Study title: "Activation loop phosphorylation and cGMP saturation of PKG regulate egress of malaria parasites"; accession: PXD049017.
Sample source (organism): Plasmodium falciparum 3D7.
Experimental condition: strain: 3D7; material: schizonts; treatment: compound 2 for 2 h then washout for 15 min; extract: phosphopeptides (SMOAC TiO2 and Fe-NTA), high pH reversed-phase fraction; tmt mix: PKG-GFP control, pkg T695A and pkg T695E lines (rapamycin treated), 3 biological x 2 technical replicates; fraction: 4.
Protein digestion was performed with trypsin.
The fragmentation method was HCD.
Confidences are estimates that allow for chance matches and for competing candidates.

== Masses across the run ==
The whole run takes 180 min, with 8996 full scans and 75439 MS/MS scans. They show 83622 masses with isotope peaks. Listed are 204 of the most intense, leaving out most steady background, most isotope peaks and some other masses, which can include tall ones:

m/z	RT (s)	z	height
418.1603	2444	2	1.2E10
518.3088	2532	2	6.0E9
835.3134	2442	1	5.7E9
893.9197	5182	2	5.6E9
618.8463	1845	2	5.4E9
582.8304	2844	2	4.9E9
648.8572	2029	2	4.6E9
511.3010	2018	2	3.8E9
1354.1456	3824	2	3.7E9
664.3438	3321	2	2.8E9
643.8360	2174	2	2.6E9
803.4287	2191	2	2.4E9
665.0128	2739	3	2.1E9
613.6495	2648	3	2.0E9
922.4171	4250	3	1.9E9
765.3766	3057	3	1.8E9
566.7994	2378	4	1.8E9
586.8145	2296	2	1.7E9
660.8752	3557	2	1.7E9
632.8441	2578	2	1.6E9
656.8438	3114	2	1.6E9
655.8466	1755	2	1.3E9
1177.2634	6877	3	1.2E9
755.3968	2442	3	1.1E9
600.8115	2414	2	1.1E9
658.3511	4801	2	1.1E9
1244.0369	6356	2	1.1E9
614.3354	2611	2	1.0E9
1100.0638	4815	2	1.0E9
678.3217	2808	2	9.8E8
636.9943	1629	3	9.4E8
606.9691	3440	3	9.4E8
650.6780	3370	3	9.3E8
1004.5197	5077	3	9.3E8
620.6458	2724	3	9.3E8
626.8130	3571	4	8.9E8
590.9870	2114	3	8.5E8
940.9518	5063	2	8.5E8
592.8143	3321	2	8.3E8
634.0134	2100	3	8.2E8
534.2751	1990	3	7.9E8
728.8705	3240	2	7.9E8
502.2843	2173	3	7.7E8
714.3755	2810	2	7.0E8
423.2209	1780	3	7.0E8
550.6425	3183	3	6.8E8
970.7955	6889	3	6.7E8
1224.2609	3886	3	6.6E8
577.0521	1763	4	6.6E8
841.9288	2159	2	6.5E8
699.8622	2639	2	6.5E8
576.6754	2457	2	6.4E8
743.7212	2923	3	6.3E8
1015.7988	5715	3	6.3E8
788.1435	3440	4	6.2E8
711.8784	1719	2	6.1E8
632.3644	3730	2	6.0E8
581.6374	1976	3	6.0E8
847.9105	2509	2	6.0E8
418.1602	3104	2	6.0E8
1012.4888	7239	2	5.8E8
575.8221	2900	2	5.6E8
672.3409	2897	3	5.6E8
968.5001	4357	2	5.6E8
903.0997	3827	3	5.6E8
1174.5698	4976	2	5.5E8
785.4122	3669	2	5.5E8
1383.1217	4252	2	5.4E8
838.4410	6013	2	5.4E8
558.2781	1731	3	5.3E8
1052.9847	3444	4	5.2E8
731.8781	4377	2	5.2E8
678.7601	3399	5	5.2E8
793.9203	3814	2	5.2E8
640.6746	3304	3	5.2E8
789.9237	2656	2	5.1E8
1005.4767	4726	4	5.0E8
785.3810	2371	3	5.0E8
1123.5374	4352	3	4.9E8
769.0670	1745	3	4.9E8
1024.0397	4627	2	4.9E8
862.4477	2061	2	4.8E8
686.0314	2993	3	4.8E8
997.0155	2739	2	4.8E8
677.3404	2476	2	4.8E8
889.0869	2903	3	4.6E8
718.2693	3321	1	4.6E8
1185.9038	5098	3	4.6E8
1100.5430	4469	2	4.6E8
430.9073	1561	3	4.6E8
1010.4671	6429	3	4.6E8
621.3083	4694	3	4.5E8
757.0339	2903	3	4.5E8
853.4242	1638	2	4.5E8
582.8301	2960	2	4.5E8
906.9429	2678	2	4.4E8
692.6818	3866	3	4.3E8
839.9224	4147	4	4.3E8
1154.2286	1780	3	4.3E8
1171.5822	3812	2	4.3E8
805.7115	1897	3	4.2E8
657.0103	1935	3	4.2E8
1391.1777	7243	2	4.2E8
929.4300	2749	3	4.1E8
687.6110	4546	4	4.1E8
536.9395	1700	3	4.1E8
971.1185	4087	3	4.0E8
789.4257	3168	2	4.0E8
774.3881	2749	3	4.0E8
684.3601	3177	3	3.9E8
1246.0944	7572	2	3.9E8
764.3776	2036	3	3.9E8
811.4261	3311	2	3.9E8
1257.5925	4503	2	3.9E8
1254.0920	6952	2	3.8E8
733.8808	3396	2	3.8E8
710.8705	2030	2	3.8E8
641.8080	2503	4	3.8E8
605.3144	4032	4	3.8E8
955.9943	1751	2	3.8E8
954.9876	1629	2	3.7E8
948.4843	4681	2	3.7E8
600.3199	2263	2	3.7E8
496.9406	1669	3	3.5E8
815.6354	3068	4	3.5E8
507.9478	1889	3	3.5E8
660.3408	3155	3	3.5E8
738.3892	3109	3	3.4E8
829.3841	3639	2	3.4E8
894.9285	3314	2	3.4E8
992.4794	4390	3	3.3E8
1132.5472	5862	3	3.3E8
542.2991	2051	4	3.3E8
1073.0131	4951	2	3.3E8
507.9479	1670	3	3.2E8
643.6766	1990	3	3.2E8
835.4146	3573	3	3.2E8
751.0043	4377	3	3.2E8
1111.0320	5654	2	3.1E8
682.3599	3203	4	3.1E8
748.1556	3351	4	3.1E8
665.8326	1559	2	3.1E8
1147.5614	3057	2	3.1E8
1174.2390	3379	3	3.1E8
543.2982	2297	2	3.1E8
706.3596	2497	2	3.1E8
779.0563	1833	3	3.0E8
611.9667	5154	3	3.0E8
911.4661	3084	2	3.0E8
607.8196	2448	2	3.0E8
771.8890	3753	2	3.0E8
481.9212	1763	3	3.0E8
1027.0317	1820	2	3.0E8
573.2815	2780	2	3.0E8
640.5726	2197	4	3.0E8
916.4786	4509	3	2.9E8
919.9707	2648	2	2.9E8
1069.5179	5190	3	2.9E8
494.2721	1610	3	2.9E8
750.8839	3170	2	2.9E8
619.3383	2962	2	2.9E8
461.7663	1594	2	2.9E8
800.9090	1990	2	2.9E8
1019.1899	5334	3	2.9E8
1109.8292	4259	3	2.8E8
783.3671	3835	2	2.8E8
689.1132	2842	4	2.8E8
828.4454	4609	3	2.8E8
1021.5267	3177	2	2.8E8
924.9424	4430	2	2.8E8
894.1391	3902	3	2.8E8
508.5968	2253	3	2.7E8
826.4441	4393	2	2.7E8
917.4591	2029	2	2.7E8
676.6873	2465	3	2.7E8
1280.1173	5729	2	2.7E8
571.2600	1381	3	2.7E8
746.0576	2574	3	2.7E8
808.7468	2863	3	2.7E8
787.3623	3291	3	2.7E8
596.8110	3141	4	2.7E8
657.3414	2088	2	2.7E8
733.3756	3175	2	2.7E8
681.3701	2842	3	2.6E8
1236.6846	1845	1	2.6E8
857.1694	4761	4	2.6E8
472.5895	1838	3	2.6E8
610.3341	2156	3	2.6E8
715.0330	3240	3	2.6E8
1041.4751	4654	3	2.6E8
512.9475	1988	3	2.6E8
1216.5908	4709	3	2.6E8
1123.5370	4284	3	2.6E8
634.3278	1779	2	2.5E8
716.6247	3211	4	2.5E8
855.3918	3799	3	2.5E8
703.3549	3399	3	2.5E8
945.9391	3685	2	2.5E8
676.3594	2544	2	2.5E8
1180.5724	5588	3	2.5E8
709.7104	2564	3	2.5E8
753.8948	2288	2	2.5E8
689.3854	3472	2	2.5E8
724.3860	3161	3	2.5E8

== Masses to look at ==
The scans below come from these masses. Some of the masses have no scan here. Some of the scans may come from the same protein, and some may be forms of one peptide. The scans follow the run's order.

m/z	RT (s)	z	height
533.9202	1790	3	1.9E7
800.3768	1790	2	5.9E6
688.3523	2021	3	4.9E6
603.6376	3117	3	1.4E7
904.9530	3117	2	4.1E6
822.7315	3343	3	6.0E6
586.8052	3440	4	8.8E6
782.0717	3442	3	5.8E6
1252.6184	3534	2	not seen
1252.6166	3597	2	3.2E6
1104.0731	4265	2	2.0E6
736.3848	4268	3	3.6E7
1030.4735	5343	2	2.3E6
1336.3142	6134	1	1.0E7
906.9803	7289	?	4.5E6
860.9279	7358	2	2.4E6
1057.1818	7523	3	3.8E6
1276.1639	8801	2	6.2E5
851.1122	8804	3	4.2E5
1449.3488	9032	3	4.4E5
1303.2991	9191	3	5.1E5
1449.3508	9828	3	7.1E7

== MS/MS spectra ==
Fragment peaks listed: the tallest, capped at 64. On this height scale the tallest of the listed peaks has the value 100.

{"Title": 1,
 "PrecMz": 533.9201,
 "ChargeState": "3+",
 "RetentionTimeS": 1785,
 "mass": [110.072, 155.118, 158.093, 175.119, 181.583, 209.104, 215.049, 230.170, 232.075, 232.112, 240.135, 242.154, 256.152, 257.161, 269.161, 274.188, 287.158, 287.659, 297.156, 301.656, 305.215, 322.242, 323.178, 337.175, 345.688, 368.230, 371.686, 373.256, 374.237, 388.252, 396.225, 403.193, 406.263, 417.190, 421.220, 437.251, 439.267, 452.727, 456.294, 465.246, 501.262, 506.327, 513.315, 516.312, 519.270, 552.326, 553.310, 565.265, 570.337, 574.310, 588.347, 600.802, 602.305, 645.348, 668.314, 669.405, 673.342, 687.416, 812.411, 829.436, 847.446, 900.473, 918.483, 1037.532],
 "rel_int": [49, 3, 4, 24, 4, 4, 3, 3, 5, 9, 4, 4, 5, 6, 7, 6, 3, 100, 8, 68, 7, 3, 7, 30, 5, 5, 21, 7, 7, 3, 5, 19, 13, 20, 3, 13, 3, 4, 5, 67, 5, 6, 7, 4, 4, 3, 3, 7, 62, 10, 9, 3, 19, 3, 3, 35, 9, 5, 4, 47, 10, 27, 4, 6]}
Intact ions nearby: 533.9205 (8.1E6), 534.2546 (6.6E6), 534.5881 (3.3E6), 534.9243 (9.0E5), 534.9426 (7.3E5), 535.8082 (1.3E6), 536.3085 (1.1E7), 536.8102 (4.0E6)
Putative IDs:
  [TMTpro]-C[Carbamidomethyl]HAC[Carbamidomethyl]VGGT[Phospho]VVR (0.99)
Protein: RNA helicase (PF3D7_1468700, Q8IKF0)
Peak assignments: 110.072 -> immonium H, 158.093 -> y1-NH3, 175.119 -> y1, 209.104 -> int. HA, 232.075 -> int. AC[Carbamidomethyl], 257.161 -> y2-NH3, 274.188 -> y2, 301.656 -> b2++, 305.215 -> cleaved tag, 337.175 -> b3++, 373.256 -> y3, 417.190 -> b4++, 437.251 -> a1, 456.294 -> y4-H3PO4, 465.246 -> b1, 501.262 -> p-H3PO4+++, 513.315 -> y5-H3PO4, 519.270 -> y10-H3PO4++, 565.265 -> b8-H3PO4++, 570.337 -> y6-H3PO4, 574.310 -> a2, 602.305 -> b2, 645.348 -> a3, 668.314 -> y6, 669.405 -> y7-H3PO4, 673.342 -> b3, 829.436 -> y8-H3PO4, 900.473 -> y9-H3PO4, 1037.532 -> y10-H3PO4

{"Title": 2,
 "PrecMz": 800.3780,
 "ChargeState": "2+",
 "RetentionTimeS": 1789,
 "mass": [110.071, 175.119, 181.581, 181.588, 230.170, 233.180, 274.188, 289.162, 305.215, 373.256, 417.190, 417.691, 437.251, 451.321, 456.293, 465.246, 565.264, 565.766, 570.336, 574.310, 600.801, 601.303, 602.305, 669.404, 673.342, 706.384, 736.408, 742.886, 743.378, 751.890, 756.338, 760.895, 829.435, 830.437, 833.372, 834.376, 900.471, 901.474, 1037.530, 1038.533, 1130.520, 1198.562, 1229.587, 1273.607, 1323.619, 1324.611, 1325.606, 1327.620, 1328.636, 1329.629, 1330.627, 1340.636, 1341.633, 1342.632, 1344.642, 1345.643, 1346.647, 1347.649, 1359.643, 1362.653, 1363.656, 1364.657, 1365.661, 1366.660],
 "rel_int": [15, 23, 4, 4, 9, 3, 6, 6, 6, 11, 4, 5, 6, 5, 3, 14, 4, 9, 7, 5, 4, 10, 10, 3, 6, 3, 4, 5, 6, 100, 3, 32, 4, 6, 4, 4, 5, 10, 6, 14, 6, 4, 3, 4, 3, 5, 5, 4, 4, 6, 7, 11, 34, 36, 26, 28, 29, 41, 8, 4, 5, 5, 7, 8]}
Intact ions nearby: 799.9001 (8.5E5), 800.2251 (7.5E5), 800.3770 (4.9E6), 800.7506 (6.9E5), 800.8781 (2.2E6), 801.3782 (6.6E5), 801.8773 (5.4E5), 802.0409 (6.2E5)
Same neutral mass as scan 1, at another charge and at about the same time. Recurring here: scan 1's b1, b2, b3, y1, y2 and y3.
Putative IDs:
  [TMTpro]-C[Carbamidomethyl]HAC[Carbamidomethyl]VGGT[Phospho]VVR (0.99)
Protein: RNA helicase (PF3D7_1468700, Q8IKF0)
Peak assignments: 110.071 -> immonium H, 175.119 -> y1, 274.188 -> y2, 305.215 -> cleaved tag, 373.256 -> y3, 437.251 -> a1, 456.293 -> y4-H3PO4, 465.246 -> b1, 565.264 -> b8-H3PO4++, 570.336 -> y6-H3PO4, 574.310 -> a2, 602.305 -> b2, 669.404 -> y7-H3PO4, 673.342 -> b3, 829.435 -> y8-H3PO4, 833.372 -> b4, 900.471 -> y9-H3PO4, 1037.530 -> y10-H3PO4

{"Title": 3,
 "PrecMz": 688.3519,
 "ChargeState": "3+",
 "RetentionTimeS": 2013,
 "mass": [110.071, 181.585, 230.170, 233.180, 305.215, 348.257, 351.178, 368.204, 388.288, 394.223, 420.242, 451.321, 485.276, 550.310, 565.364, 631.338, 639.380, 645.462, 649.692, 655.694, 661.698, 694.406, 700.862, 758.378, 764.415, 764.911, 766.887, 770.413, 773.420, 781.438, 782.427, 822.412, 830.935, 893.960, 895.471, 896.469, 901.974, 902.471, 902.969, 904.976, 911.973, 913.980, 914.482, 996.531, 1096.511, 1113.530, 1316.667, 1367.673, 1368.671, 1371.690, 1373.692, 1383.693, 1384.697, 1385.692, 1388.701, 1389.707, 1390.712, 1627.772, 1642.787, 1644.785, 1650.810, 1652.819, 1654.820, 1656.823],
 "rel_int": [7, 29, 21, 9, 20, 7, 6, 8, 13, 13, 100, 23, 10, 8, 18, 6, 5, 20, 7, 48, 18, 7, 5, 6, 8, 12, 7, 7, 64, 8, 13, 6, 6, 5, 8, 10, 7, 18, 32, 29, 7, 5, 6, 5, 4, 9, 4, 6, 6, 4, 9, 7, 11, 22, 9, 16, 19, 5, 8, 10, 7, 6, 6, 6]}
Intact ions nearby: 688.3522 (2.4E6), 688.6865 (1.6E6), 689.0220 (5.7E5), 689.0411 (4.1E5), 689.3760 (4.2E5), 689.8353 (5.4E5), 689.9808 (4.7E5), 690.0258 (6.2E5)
Putative IDs:
  [TMTpro]-DPNRIS[Phospho]TNSENK[TMTpro] (0.99)
Protein: Coatomer subunit beta, putative (PF3D7_1429800, Q8ILG6)
Peak assignments: 305.215 -> cleaved tag, 368.204 -> int. PNR, 394.223 -> b4++, 420.242 -> b1, 451.321 -> y1, 485.276 -> b6-H3PO4++, 565.364 -> y2, 631.338 -> b3, 655.694 -> p-H3PO4+++, 694.406 -> y3, 700.862 -> b10-H3PO4++, 764.415 -> y4-NH3, 770.413 -> b4-NH3, 773.420 -> y11-H3PO4++, 781.438 -> y4, 822.412 -> y11++, 996.531 -> y6

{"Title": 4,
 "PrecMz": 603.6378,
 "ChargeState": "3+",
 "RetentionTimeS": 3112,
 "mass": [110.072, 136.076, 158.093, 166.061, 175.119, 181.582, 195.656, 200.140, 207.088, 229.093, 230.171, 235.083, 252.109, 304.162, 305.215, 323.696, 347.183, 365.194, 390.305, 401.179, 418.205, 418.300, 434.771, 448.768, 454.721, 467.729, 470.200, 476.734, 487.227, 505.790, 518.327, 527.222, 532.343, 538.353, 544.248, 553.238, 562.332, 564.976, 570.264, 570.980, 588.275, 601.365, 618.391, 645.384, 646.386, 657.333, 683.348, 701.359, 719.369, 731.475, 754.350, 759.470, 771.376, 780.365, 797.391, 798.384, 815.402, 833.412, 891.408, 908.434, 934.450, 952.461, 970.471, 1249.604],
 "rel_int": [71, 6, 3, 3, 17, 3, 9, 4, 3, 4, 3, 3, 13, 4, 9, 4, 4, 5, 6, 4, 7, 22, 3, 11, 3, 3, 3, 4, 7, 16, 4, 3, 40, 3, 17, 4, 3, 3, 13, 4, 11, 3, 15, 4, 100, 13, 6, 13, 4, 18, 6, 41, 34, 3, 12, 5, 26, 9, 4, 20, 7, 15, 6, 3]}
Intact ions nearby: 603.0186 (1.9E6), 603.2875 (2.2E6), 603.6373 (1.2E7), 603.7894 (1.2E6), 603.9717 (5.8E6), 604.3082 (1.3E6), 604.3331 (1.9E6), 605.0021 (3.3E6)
Putative IDs:
  [TMTpro]-INNIHNITS[Phospho]NER (0.95)
Protein: Coatomer subunit beta, putative (PF3D7_1429800, Q8ILG6)
Peak assignments: 110.072 -> immonium H, 158.093 -> y1-NH3, 175.119 -> y1, 229.093 -> int. NN, 252.109 -> int. HN, 304.162 -> y2, 305.215 -> cleaved tag, 365.194 -> int. NIH, 390.305 -> a1, 401.179 -> y3-NH3, 418.205 -> y3, 418.300 -> b1, 448.768 -> b5++, 476.734 -> y8-H3PO4++, 487.227 -> y4-H3PO4, 505.790 -> b6++, 532.343 -> b2, 562.332 -> b7++, 570.980 -> p-H3PO4+++, 588.275 -> y5-H3PO4, 618.391 -> a3, 646.386 -> b3, 701.359 -> y6-H3PO4, 731.475 -> a4, 759.470 -> b4, 815.402 -> y7-H3PO4, 952.461 -> y8-H3PO4

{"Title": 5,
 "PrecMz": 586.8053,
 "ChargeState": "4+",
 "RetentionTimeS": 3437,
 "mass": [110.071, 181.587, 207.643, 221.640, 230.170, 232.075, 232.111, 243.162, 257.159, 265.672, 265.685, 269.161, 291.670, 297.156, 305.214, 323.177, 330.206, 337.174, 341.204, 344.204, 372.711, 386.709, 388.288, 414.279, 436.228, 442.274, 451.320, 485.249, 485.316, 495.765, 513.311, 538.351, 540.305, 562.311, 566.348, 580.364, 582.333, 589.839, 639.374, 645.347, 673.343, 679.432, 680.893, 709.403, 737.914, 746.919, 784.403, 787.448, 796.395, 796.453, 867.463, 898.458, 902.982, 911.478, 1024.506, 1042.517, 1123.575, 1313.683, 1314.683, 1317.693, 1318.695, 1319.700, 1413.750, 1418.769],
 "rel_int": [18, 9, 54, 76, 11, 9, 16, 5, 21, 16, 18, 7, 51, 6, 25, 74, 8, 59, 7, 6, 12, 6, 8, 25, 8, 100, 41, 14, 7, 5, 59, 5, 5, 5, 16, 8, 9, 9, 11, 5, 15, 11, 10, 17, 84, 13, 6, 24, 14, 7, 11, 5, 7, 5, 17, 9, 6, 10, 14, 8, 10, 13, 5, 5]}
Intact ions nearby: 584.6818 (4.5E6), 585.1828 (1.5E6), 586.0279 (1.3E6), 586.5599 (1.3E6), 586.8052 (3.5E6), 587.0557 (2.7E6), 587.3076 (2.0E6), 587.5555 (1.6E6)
Putative IDs:
  [TMTpro]-HAC[Carbamidomethyl]VGGT[Phospho]VVREDIDK[TMTpro] (0.99)
Protein: RNA helicase (PF3D7_1468700, Q8IKF0)
Peak assignments: 110.071 -> immonium H, 221.640 -> b1++, 232.075 -> int. AC[Carbamidomethyl], 257.159 -> b2++, 305.214 -> cleaved tag, 337.174 -> b3++, 386.709 -> b4++, 414.279 -> a1, 442.274 -> b1, 451.320 -> y1, 485.249 -> b7-H3PO4++, 485.316 -> a2, 513.311 -> b2, 540.305 -> y6++, 562.311 -> p-H3PO4++++, 566.348 -> y2, 589.839 -> y7++, 639.374 -> y8++, 645.347 -> a3, 673.343 -> b3, 679.432 -> y3, 680.893 -> y9-H3PO4++, 709.403 -> y10-H3PO4++, 737.914 -> y11-H3PO4++, 784.403 -> b12-H3PO4++, 787.448 -> y12-H3PO4++, 867.463 -> y13-H3PO4++, 898.458 -> b14-H3PO4++, 902.982 -> y14-H3PO4++

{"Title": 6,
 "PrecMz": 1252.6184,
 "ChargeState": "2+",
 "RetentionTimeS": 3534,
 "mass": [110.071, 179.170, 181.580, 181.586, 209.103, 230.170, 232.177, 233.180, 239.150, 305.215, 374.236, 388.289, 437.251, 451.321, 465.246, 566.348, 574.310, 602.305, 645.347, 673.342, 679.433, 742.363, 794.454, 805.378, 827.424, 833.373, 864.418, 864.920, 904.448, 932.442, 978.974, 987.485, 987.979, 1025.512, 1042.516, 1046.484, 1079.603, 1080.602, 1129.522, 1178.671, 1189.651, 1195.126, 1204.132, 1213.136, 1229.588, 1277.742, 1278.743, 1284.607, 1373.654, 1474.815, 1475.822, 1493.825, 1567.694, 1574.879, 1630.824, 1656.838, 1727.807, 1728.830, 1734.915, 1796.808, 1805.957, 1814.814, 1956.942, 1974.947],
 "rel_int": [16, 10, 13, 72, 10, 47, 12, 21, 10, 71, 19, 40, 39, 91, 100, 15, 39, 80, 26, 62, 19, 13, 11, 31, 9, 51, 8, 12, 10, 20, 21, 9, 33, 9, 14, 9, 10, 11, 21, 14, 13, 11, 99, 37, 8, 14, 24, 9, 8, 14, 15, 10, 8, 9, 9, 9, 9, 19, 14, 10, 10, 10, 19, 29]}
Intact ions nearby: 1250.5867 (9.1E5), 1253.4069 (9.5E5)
Against scan 5, this peptide measures about 160.03 Da heavier. The peaks in common include scan 5's y1, y2 and y3. Moved by the same mass: that scan's b1 to 602.305 (b2 here), b2 to 673.342 (b3 here), b3 to 833.373 (b4 here).
Putative IDs:
  [TMTpro]-C[Carbamidomethyl]HAC[Carbamidomethyl]VGGT[Phospho]VVREDIDK[TMTpro] (0.99)
Protein: RNA helicase (PF3D7_1468700, Q8IKF0)
Peak assignments: 110.071 -> immonium H, 209.103 -> int. HA, 305.215 -> cleaved tag, 437.251 -> a1, 451.321 -> y1, 465.246 -> b1, 566.348 -> y2, 574.310 -> a2, 602.305 -> b2, 645.347 -> a3, 673.342 -> b3, 679.433 -> y3, 794.454 -> y4, 805.378 -> a4, 827.424 -> y12-H2O++, 833.373 -> b4, 864.418 -> b13-H3PO4++, 864.920 -> b13-H3PO4++ M+1, 904.448 -> a5, 932.442 -> b5, 1046.484 -> b7, 1079.603 -> y6, 1080.602 -> y6 M+1, 1129.522 -> b8-H3PO4, 1178.671 -> y7, 1277.742 -> y8, 1474.815 -> y11-H3PO4, 1475.822 -> y11-H3PO4 M+1

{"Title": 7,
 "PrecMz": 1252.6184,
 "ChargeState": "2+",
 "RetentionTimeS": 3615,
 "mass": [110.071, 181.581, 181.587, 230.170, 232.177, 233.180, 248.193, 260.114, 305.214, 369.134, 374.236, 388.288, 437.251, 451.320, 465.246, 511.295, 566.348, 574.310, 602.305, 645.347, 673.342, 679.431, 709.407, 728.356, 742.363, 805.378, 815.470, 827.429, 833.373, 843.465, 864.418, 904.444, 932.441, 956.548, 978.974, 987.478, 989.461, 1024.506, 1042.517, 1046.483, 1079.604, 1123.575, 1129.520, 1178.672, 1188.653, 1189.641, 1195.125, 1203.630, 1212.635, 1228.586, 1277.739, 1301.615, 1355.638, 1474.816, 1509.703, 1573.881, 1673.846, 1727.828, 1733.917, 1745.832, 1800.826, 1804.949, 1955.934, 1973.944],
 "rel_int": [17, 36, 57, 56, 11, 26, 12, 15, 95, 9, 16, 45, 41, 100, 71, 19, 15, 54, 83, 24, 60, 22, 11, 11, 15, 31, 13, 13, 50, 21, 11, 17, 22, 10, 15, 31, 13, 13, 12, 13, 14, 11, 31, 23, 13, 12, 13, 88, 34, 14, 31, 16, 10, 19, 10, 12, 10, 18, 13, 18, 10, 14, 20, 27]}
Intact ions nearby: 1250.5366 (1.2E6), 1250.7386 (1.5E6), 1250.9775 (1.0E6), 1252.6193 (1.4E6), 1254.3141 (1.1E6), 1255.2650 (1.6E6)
The same precursor as scan 6. The peaks in common include that scan's b5, b7, y1, y2, y3, y6, y7 and y8.
Putative IDs:
  [TMTpro]-C[Carbamidomethyl]HAC[Carbamidomethyl]VGGT[Phospho]VVREDIDK[TMTpro] (0.99)
Protein: RNA helicase (PF3D7_1468700, Q8IKF0)
Peak assignments: 110.071 -> immonium H, 305.214 -> cleaved tag, 369.134 -> int. HAC[Carbamidomethyl], 437.251 -> a1, 451.320 -> y1, 465.246 -> b1, 566.348 -> y2, 574.310 -> a2, 602.305 -> b2, 645.347 -> a3, 673.342 -> b3, 679.431 -> y3, 709.407 -> y10-H3PO4++, 805.378 -> a4, 827.429 -> y12-H2O++, 833.373 -> b4, 864.418 -> b13-H3PO4++, 904.444 -> a5, 932.441 -> b5, 989.461 -> b6, 1046.483 -> b7, 1079.604 -> y6, 1129.520 -> b8-H3PO4, 1178.672 -> y7, 1203.630 -> p-H3PO4++, 1228.586 -> b9-H3PO4, 1277.739 -> y8, 1474.816 -> y11-H3PO4, 1573.881 -> y12-H3PO4, 1727.828 -> b13-H3PO4, 1733.917 -> y13-H3PO4, 1804.949 -> y14-H3PO4, 1955.934 -> b15-H3PO4

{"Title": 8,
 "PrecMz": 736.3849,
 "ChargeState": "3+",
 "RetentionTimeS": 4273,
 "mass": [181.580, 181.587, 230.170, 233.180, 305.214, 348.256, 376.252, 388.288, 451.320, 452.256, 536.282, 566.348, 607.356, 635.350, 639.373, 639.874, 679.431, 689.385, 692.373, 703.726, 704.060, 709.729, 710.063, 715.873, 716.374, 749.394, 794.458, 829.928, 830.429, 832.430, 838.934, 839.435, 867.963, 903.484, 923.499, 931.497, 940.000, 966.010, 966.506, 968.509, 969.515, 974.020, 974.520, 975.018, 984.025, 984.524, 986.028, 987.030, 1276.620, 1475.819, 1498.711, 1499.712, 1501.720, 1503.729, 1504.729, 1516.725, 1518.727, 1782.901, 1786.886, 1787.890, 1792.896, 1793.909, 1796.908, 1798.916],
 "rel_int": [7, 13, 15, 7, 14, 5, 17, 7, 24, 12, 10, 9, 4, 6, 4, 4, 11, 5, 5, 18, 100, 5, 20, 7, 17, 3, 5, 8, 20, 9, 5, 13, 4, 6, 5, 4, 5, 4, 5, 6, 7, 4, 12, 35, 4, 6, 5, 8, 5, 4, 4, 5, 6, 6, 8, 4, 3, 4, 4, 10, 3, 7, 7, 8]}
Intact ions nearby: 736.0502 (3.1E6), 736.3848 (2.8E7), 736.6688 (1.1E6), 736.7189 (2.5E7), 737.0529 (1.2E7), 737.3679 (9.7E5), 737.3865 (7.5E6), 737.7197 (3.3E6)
Against scan 5, the neutral mass is about 137.06 Da lighter. Shared peaks include that scan's y1, y2, y3 and y8++. Shifted by that mass: scan 5's b2 to 376.252 (b1 here), b3 to 536.282 (b2 here).
Putative IDs:
  [TMTpro]-AC[Carbamidomethyl]VGGT[Phospho]VVREDIDK[TMTpro] (0.99)
Protein: RNA helicase (PF3D7_1468700, Q8IKF0)
Peak assignments: 305.214 -> cleaved tag, 348.256 -> a1, 376.252 -> b1, 451.320 -> y1, 536.282 -> b2, 566.348 -> y2, 607.356 -> a3, 635.350 -> b3, 639.373 -> y8++, 639.874 -> y8++ M+1, 679.431 -> y3, 692.373 -> b4, 703.726 -> p-H3PO4+++, 715.873 -> b11-H3PO4++, 749.394 -> b5, 794.458 -> y4, 829.928 -> b13-H3PO4++, 832.430 -> b6-H3PO4, 923.499 -> y5, 931.497 -> b7-H3PO4

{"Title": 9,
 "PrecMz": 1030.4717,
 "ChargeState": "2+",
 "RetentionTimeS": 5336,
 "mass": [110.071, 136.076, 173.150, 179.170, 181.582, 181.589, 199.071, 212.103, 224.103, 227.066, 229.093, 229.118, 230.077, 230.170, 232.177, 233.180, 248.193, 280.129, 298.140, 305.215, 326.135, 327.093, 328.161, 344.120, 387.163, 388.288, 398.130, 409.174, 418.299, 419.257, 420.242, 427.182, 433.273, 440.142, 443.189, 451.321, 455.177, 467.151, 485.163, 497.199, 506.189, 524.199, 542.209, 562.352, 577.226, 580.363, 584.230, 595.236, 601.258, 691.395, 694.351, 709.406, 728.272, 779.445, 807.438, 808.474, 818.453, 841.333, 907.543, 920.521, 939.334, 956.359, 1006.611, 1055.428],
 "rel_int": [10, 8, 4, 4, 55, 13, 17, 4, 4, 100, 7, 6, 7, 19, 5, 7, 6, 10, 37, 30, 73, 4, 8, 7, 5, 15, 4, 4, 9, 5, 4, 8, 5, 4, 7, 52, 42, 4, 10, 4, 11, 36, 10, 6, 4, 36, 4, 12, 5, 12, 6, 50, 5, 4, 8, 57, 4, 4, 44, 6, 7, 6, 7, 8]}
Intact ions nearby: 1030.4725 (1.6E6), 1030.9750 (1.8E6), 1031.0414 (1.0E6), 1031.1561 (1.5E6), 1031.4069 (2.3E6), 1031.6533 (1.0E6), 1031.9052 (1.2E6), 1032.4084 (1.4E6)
Putative IDs:
  [Acetyl]-S[Phospho]DVESADNNVVVEEK[TMTpro] (0.98)
Protein: Small ribosomal subunit protein eS12 (RPS12, O97249)
Peak assignments: 227.066 -> b2-H3PO4, 229.093 -> int. NN, 229.118 -> int. VE, 230.077 -> int. DN, 305.215 -> cleaved tag, 326.135 -> b3-H3PO4, 328.161 -> int. NNV, 344.120 -> int. DNN, 443.189 -> int. DNNV, 451.321 -> y1, 455.177 -> b4-H3PO4, 542.209 -> b5-H3PO4, 562.352 -> y2-H2O, 580.363 -> y2, 691.395 -> y3-H2O, 709.406 -> y3, 728.272 -> b7-H3PO4, 808.474 -> y4, 907.543 -> y5, 956.359 -> b9-H3PO4, 1006.611 -> y6, 1055.428 -> b10-H3PO4

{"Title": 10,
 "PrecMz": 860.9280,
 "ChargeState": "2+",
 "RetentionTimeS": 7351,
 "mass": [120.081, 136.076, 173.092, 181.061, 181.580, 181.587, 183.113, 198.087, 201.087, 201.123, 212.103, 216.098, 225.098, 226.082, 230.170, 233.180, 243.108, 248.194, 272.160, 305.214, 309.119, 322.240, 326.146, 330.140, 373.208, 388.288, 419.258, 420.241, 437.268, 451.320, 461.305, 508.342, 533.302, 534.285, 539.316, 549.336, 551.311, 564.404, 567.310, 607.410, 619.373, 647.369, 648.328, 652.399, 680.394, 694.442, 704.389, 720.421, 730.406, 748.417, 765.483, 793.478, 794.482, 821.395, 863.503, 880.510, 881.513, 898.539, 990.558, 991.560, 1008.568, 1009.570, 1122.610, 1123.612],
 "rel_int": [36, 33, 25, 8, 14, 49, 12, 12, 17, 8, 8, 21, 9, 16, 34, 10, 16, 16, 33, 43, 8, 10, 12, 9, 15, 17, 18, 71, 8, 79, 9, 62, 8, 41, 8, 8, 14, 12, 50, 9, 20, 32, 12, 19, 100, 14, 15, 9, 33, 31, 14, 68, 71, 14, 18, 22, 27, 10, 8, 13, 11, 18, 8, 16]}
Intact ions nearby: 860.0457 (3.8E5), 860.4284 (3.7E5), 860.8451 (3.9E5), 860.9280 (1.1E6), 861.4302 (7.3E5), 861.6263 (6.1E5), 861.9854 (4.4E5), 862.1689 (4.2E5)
Putative IDs:
  [TMTpro]-DFLLSQNQTVT[Phospho]A (0.70)
  [TMTpro]-DFLLSQNQT[Phospho]VTA (0.30)
Protein: Small ribosomal subunit protein eS12 (RPS12, O97249)
Peak assignments under the best match: 120.081 -> immonium F, 173.092 -> y2-H3PO4, 272.160 -> y3-H3PO4, 305.214 -> cleaved tag, 330.140 -> int. SQN, 373.208 -> y4-H3PO4, 420.241 -> b1, 539.316 -> a2, 567.310 -> b2, 652.399 -> a3, 680.394 -> b3, 765.483 -> a4, 793.478 -> b4, 880.510 -> b5, 990.558 -> b6-H2O, 1008.568 -> b6, 1122.610 -> b7

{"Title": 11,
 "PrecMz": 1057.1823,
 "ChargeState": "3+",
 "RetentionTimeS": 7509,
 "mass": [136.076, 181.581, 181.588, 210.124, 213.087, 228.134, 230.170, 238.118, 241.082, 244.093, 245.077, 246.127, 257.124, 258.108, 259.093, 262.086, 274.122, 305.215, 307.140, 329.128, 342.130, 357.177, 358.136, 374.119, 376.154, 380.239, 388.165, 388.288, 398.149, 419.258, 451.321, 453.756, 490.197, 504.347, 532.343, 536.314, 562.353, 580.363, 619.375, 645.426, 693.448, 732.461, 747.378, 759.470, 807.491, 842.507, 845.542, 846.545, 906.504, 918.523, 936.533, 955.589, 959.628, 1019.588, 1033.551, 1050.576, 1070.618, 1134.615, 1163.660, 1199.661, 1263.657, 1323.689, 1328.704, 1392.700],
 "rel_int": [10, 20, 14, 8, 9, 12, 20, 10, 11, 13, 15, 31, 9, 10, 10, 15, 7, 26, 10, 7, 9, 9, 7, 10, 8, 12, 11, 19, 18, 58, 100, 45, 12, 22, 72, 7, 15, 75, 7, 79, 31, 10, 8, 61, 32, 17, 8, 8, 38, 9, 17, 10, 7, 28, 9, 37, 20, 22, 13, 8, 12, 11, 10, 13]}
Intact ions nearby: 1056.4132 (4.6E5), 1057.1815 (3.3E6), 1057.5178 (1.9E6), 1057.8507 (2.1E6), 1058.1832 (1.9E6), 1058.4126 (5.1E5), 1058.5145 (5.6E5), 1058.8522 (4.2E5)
Putative IDs:
  [TMTpro]-NILNM[Oxidation]LDEETSS[Phospho]VC[Carbamidomethyl]INENLEK[TMTpro] (0.50)
  [TMTpro]-NILNM[Oxidation]LDEETS[Phospho]SVC[Carbamidomethyl]INENLEK[TMTpro] (0.45)
Protein: Coatomer subunit beta, putative (PF3D7_1429800, Q8ILG6)
Peak assignments under the best match: 228.134 -> int. LN, 241.082 -> int. EE-H2O, 244.093 -> int. NE, 245.077 -> int. DE, 246.127 -> int. C[Carbamidomethyl]I-CO, 259.093 -> int. EE, 262.086 -> int. NM[Oxidation], 274.122 -> int. C[Carbamidomethyl]I, 305.215 -> cleaved tag, 357.177 -> int. INE, 358.136 -> int. NEN, 374.119 -> int. DEE, 376.154 -> int. M[Oxidation]LD, 388.165 -> int. C[Carbamidomethyl]IN, 419.258 -> b1, 451.321 -> y1, 490.197 -> int. NM[Oxidation]LD, 504.347 -> a2, 532.343 -> b2, 562.353 -> y2-H2O, 580.363 -> y2, 645.426 -> b3, 693.448 -> y3, 759.470 -> b4, 807.491 -> y4, 842.507 -> b5-CH4SO, 906.504 -> b5, 918.523 -> y5-H2O, 936.533 -> y5, 955.589 -> b6-CH4SO, 1019.588 -> b6, 1033.551 -> y6-NH3, 1050.576 -> y6, 1070.618 -> b7-CH4SO, 1134.615 -> b7, 1163.660 -> y7, 1199.661 -> b8-CH4SO, 1263.657 -> b8, 1323.689 -> y8, 1328.704 -> b9-CH4SO, 1392.700 -> b9

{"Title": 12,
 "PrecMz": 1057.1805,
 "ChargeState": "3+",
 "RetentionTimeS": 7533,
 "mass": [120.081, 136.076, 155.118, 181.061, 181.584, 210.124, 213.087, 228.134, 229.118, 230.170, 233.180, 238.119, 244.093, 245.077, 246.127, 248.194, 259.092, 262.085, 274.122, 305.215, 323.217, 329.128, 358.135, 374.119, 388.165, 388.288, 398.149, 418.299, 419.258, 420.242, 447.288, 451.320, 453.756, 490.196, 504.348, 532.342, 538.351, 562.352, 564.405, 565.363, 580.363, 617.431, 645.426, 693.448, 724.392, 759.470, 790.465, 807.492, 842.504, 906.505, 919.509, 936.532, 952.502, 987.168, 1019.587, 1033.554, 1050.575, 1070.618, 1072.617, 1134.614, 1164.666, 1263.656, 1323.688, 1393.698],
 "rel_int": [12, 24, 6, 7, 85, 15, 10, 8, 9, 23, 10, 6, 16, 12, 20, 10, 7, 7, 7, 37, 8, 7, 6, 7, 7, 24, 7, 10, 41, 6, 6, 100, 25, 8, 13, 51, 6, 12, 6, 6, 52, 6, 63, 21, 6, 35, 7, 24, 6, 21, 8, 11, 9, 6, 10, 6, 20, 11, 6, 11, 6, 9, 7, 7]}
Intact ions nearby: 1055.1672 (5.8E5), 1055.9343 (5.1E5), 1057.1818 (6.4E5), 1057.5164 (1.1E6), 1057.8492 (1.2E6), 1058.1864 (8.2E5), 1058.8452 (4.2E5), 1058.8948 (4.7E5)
Putative IDs:
  [TMTpro]-NILNM[Oxidation]LDEETS[Phospho]SVC[Carbamidomethyl]INENLEK[TMTpro] (0.35)
  [TMTpro]-NILNM[Oxidation]LDEETSS[Phospho]VC[Carbamidomethyl]INENLEK[TMTpro] (0.30)
  [TMTpro]-NILNM[Oxidation]LDEET[Phospho]SSVC[Carbamidomethyl]INENLEK[TMTpro] (0.30)
Protein: Coatomer subunit beta, putative (PF3D7_1429800, Q8ILG6)
Peak assignments under the best match: 228.134 -> int. LN, 229.118 -> int. LD, 244.093 -> int. NE, 245.077 -> int. DE, 246.127 -> int. C[Carbamidomethyl]I-CO, 259.092 -> int. EE, 262.085 -> int. NM[Oxidation], 274.122 -> int. C[Carbamidomethyl]I, 305.215 -> cleaved tag, 358.135 -> int. NEN, 374.119 -> int. DEE, 388.165 -> int. C[Carbamidomethyl]IN, 419.258 -> b1, 451.320 -> y1, 490.196 -> int. NM[Oxidation]LD, 504.348 -> a2, 532.342 -> b2, 562.352 -> y2-H2O, 580.363 -> y2, 617.431 -> a3, 645.426 -> b3, 693.448 -> y3, 759.470 -> b4, 790.465 -> y4-NH3, 807.492 -> y4, 842.504 -> b5-CH4SO, 906.505 -> b5, 919.509 -> y5-NH3, 936.532 -> y5, 1019.587 -> b6, 1033.554 -> y6-NH3, 1050.575 -> y6, 1070.618 -> b7-CH4SO, 1134.614 -> b7, 1263.656 -> b8, 1323.688 -> y8

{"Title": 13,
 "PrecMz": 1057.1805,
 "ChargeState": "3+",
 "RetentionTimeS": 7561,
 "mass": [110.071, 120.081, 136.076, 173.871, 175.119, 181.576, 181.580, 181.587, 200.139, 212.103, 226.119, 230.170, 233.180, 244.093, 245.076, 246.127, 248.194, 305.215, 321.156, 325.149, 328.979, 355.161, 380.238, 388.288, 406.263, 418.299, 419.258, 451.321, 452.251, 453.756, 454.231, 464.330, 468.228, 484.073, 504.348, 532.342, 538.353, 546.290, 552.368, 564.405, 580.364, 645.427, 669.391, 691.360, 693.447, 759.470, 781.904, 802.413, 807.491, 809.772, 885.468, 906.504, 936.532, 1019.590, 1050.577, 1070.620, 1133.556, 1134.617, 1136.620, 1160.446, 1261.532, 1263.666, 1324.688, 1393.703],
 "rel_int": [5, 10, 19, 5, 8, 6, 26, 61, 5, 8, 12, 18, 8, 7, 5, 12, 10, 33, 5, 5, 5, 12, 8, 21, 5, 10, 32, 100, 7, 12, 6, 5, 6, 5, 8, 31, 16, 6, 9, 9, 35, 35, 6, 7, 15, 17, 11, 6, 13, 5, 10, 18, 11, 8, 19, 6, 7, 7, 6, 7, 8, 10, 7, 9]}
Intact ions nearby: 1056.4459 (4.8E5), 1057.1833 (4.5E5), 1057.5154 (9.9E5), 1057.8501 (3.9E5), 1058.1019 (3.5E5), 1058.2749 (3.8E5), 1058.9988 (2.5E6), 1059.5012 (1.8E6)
Putative IDs:
  [TMTpro]-NILNM[Oxidation]LDEETS[Phospho]SVC[Carbamidomethyl]INENLEK[TMTpro] (0.40)
  [TMTpro]-NILNM[Oxidation]LDEETSS[Phospho]VC[Carbamidomethyl]INENLEK[TMTpro] (0.35)
  [TMTpro]-NILNM[Oxidation]LDEET[Phospho]SSVC[Carbamidomethyl]INENLEK[TMTpro] (0.25)
Protein: Coatomer subunit beta, putative (PF3D7_1429800, Q8ILG6)
Peak assignments under the best match: 244.093 -> int. NE, 245.076 -> int. DE, 305.215 -> cleaved tag, 419.258 -> b1, 451.321 -> y1, 504.348 -> a2, 532.342 -> b2, 580.364 -> y2, 645.427 -> b3, 693.447 -> y3, 759.470 -> b4, 807.491 -> y4, 906.504 -> b5, 936.532 -> y5, 1019.590 -> b6, 1050.577 -> y6, 1070.620 -> b7-CH4SO, 1134.617 -> b7, 1263.666 -> b8

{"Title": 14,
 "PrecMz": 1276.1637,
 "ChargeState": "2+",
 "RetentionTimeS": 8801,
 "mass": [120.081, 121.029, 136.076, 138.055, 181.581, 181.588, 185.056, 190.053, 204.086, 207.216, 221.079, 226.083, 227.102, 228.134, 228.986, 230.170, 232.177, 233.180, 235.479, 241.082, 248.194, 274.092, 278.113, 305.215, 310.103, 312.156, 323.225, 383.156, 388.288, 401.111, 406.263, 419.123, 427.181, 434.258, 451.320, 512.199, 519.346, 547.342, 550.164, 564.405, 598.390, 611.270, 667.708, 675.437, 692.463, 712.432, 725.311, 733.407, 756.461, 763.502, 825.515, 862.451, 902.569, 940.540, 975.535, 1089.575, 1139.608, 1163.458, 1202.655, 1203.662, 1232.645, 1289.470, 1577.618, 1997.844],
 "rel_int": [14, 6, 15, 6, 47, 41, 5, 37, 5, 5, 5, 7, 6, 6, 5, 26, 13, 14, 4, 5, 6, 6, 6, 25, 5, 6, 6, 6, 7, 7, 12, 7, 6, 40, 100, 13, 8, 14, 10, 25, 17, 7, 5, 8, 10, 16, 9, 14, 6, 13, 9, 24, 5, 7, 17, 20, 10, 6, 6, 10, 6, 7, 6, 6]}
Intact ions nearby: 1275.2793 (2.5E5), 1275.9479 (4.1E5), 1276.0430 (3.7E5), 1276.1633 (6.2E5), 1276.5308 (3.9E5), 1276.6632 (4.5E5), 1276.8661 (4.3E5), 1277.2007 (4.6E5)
Putative IDs:
  [TMTpro]-ELGEELNLLS[Phospho]EDINFK[TMTpro] (0.99)
Protein: Coatomer subunit beta, putative (PF3D7_1429800, Q8ILG6)
Peak assignments: 120.081 -> immonium F, 305.215 -> cleaved tag, 406.263 -> a1, 434.258 -> b1, 451.320 -> y1, 519.346 -> a2, 547.342 -> b2, 598.390 -> y2, 712.432 -> y3, 733.407 -> b4, 825.515 -> y4, 862.451 -> b5, 940.540 -> y5, 975.535 -> b6, 1089.575 -> b7, 1202.655 -> b8

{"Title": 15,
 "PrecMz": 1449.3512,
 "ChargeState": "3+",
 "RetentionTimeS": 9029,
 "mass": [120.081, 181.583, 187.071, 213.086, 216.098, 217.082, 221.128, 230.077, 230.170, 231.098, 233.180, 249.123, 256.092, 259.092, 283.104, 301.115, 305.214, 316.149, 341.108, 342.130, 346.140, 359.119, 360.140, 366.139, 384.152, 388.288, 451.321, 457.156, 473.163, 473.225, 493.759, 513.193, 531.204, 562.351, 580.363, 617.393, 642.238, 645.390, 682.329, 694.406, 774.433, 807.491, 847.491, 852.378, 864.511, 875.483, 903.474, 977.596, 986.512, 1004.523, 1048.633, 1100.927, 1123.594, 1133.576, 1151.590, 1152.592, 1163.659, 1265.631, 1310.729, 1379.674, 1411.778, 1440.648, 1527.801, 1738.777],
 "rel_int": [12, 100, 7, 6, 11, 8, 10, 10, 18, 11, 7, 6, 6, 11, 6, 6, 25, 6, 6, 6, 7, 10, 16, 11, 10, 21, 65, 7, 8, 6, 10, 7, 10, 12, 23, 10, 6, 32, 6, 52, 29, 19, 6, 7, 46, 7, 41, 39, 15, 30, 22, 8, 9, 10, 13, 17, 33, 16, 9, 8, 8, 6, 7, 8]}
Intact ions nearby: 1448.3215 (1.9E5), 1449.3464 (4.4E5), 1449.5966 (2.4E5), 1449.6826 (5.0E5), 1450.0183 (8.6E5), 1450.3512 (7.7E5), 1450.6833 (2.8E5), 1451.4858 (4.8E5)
Putative IDs:
  [Acetyl]-ST[Phospho]K[TMTpro]EETFNNENDIEGNTEEIVDTFDALGLNEK[TMTpro] (0.40)
  [Acetyl]-S[Phospho]TK[TMTpro]EETFNNENDIEGNTEEIVDTFDALGLNEK[TMTpro] (0.40)
  [Acetyl]-STK[TMTpro]EET[Phospho]FNNENDIEGNTEEIVDTFDALGLNEK[TMTpro] (0.20)
Protein: RNA helicase (PF3D7_1468700, Q8IKF0)
Peak assignments under the best match: 120.081 -> immonium F, 187.071 -> int. EG, 213.086 -> b2-H3PO4, 216.098 -> int. NT, 217.082 -> int. DT, 221.128 -> int. TF-CO, 230.077 -> int. ND, 231.098 -> int. ET, 249.123 -> int. TF, 259.092 -> int. EE, 283.104 -> int. EGN-H2O, 301.115 -> int. EGN, 305.214 -> cleaved tag, 316.149 -> int. VDT, 341.108 -> int. END-H2O, 342.130 -> int. EET-H2O, 359.119 -> int. END, 360.140 -> int. EET, 451.321 -> y1, 473.163 -> int. NEND, 473.225 -> int. TEEI, 562.351 -> y2-H2O, 580.363 -> y2, 645.390 -> b3-H3PO4, 694.406 -> y3, 774.433 -> b4-H3PO4, 807.491 -> y4, 847.491 -> y5-NH3, 864.511 -> y5, 903.474 -> b5-H3PO4, 977.596 -> y6, 1004.523 -> b6-H3PO4, 1048.633 -> y7, 1151.590 -> b7-H3PO4, 1152.592 -> b7-H3PO4 M+1, 1163.659 -> y8, 1265.631 -> b8-H3PO4, 1310.729 -> y9, 1379.674 -> b9-H3PO4, 1411.778 -> y10

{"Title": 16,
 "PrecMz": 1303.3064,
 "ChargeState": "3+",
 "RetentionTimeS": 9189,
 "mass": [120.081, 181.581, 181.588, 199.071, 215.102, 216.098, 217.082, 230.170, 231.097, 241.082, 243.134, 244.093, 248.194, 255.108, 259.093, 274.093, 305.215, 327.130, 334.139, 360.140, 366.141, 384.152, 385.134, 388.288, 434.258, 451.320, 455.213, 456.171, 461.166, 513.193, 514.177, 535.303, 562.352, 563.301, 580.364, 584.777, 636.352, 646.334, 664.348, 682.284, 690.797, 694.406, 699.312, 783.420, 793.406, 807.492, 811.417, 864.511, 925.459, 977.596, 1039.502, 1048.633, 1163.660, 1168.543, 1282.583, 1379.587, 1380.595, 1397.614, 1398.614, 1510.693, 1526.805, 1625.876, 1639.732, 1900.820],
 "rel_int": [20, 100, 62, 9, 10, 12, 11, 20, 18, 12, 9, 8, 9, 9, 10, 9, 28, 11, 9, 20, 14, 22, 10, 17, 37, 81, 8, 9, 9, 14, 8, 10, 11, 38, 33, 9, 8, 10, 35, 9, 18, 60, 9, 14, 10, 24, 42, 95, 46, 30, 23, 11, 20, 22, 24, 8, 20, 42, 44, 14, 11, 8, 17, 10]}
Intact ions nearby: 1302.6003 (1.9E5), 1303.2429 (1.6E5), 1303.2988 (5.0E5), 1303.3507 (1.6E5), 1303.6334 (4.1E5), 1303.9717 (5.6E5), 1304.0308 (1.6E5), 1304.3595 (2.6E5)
Putative IDs:
  [TMTpro]-EETFNNENDIEGNTEEIVDTFDALGLNEK[TMTpro] (0.99)
Protein: RNA helicase (PF3D7_1468700, Q8IKF0)
Peak assignments: 120.081 -> immonium F, 199.071 -> int. DT-H2O, 215.102 -> int. VD, 216.098 -> int. NT, 217.082 -> int. DT, 231.097 -> int. ET, 241.082 -> int. EE-H2O, 243.134 -> int. IE, 244.093 -> int. NE, 259.093 -> int. EE, 305.215 -> cleaved tag, 334.139 -> int. FDA, 360.140 -> int. TEE, 434.258 -> b1, 451.320 -> y1, 535.303 -> a2, 562.352 -> y2-H2O, 563.301 -> b2, 580.364 -> y2, 636.352 -> a3, 646.334 -> b3-H2O, 664.348 -> b3, 694.406 -> y3, 783.420 -> a4, 793.406 -> b4-H2O, 807.492 -> y4, 811.417 -> b4, 864.511 -> y5, 925.459 -> b5, 977.596 -> y6, 1039.502 -> b6, 1048.633 -> y7, 1163.660 -> y8, 1168.543 -> b7, 1282.583 -> b8, 1380.595 -> b9-NH3, 1397.614 -> b9, 1398.614 -> b9 M+1, 1510.693 -> b10, 1526.805 -> y11, 1625.876 -> y12, 1639.732 -> b11

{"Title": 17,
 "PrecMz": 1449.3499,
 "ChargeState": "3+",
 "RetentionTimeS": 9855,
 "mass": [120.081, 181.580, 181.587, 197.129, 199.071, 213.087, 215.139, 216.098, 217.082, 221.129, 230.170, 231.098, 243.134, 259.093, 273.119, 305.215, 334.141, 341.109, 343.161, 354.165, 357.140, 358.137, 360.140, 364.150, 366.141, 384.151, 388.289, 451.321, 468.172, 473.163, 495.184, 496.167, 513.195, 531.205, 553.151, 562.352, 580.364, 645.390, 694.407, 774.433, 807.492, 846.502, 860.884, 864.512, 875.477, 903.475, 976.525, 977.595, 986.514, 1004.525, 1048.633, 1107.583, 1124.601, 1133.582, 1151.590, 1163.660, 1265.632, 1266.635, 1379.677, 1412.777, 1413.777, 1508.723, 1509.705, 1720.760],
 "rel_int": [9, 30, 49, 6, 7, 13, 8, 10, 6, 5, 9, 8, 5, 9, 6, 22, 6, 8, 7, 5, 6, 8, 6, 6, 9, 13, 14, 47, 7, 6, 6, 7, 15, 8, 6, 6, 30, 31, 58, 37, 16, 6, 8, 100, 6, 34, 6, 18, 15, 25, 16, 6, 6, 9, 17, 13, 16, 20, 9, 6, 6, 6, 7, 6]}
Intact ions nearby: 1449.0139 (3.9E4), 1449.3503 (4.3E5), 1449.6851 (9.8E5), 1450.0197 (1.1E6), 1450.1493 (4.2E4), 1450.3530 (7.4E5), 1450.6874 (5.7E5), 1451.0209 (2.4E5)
Putative IDs:
  [Acetyl]-S[Phospho]TK[TMTpro]EETFNNENDIEGNTEEIVDTFDALGLNEK[TMTpro] (0.40)
  [Acetyl]-ST[Phospho]K[TMTpro]EETFNNENDIEGNTEEIVDTFDALGLNEK[TMTpro] (0.40)
  [Acetyl]-STK[TMTpro]EET[Phospho]FNNENDIEGNTEEIVDTFDALGLNEK[TMTpro] (0.15)
Protein: RNA helicase (PF3D7_1468700, Q8IKF0)
Peak assignments under the best match: 120.081 -> immonium F, 199.071 -> int. DT-H2O, 213.087 -> b2-H3PO4, 215.139 -> int. IE-CO, 216.098 -> int. NT, 217.082 -> int. DT, 231.098 -> int. ET, 243.134 -> int. IE, 259.093 -> int. EE, 273.119 -> int. GNT, 305.215 -> cleaved tag, 334.141 -> int. FDA, 343.161 -> int. NDI, 358.137 -> int. NNE, 360.140 -> int. EET, 364.150 -> int. DTF, 451.321 -> y1, 473.163 -> int. NEND, 562.352 -> y2-H2O, 580.364 -> y2, 645.390 -> b3-H3PO4, 694.407 -> y3, 774.433 -> b4-H3PO4, 807.492 -> y4, 846.502 -> y5-H2O, 864.512 -> y5, 903.475 -> b5-H3PO4, 977.595 -> y6, 1004.525 -> b6-H3PO4, 1048.633 -> y7, 1151.590 -> b7-H3PO4, 1163.660 -> y8, 1265.632 -> b8-H3PO4, 1266.635 -> b8-H3PO4 M+1, 1379.677 -> b9-H3PO4, 1508.723 -> b10-H3PO4

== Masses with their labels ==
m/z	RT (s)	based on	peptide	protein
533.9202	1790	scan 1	[TMTpro]-C[Carbamidomethyl]HAC[Carbamidomethyl]VGGT[Phospho]VVR	RNA helicase (Q8IKF0)
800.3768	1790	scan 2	[TMTpro]-C[Carbamidomethyl]HAC[Carbamidomethyl]VGGT[Phospho]VVR	RNA helicase (Q8IKF0)
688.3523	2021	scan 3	[TMTpro]-DPNRIS[Phospho]TNSENK[TMTpro]	Coatomer subunit beta, putative (Q8ILG6)
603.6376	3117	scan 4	[TMTpro]-INNIHNITS[Phospho]NER	Coatomer subunit beta, putative (Q8ILG6)
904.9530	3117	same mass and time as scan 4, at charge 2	[TMTpro]-INNIHNITS[Phospho]NER	Coatomer subunit beta, putative (Q8ILG6)
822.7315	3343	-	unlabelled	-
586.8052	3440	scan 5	[TMTpro]-HAC[Carbamidomethyl]VGGT[Phospho]VVREDIDK[TMTpro]	RNA helicase (Q8IKF0)
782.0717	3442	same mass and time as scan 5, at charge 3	[TMTpro]-HAC[Carbamidomethyl]VGGT[Phospho]VVREDIDK[TMTpro]	RNA helicase (Q8IKF0)
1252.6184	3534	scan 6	[TMTpro]-C[Carbamidomethyl]HAC[Carbamidomethyl]VGGT[Phospho]VVREDIDK[TMTpro]	RNA helicase (Q8IKF0)
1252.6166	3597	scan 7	[TMTpro]-C[Carbamidomethyl]HAC[Carbamidomethyl]VGGT[Phospho]VVREDIDK[TMTpro]	RNA helicase (Q8IKF0)
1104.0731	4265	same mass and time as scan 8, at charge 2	[TMTpro]-AC[Carbamidomethyl]VGGT[Phospho]VVREDIDK[TMTpro]	RNA helicase (Q8IKF0)
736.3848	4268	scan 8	[TMTpro]-AC[Carbamidomethyl]VGGT[Phospho]VVREDIDK[TMTpro]	RNA helicase (Q8IKF0)
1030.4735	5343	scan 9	[Acetyl]-S[Phospho]DVESADNNVVVEEK[TMTpro]	RPS12
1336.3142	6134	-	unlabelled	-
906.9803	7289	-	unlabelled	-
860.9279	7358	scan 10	[TMTpro]-DFLLSQNQTVT[Phospho]A (site uncertain)	RPS12
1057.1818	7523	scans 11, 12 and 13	[TMTpro]-NILNM[Oxidation]LDEETSS[Phospho]VC[Carbamidomethyl]INENLEK[TMTpro] (site uncertain)	Coatomer subunit beta, putative (Q8ILG6)
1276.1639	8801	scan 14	[TMTpro]-ELGEELNLLS[Phospho]EDINFK[TMTpro]	Coatomer subunit beta, putative (Q8ILG6)
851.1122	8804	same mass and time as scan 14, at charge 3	[TMTpro]-ELGEELNLLS[Phospho]EDINFK[TMTpro]	Coatomer subunit beta, putative (Q8ILG6)
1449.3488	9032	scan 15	[Acetyl]-ST[Phospho]K[TMTpro]EETFNNENDIEGNTEEIVDTFDALGLNEK[TMTpro] (site uncertain)	RNA helicase (Q8IKF0)
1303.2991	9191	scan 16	[TMTpro]-EETFNNENDIEGNTEEIVDTFDALGLNEK[TMTpro]	RNA helicase (Q8IKF0)
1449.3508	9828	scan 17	[Acetyl]-S[Phospho]TK[TMTpro]EETFNNENDIEGNTEEIVDTFDALGLNEK[TMTpro] (site uncertain)	RNA helicase (Q8IKF0)

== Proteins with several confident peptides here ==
- Scans 1, 2, 5, 6, 7, 8, 15, 16 and 17: 6 peptides of RNA helicase (PF3D7_1468700, Q8IKF0). These scans cover residues 2-33 and 122-137 of its 398 residues.
- Scans 3, 4, 11, 12, 13 and 14: 4 peptides of Coatomer subunit beta, putative (PF3D7_1429800, Q8ILG6). These scans cover residues 320-331, 369-384, 853-864 and 1043-1063 of its 1370 residues.
- Scans 9 and 10: 2 peptides of Small ribosomal subunit protein eS12 (RPS12, O97249). These scans cover residues 2-16 and 130-141 of its 141 residues.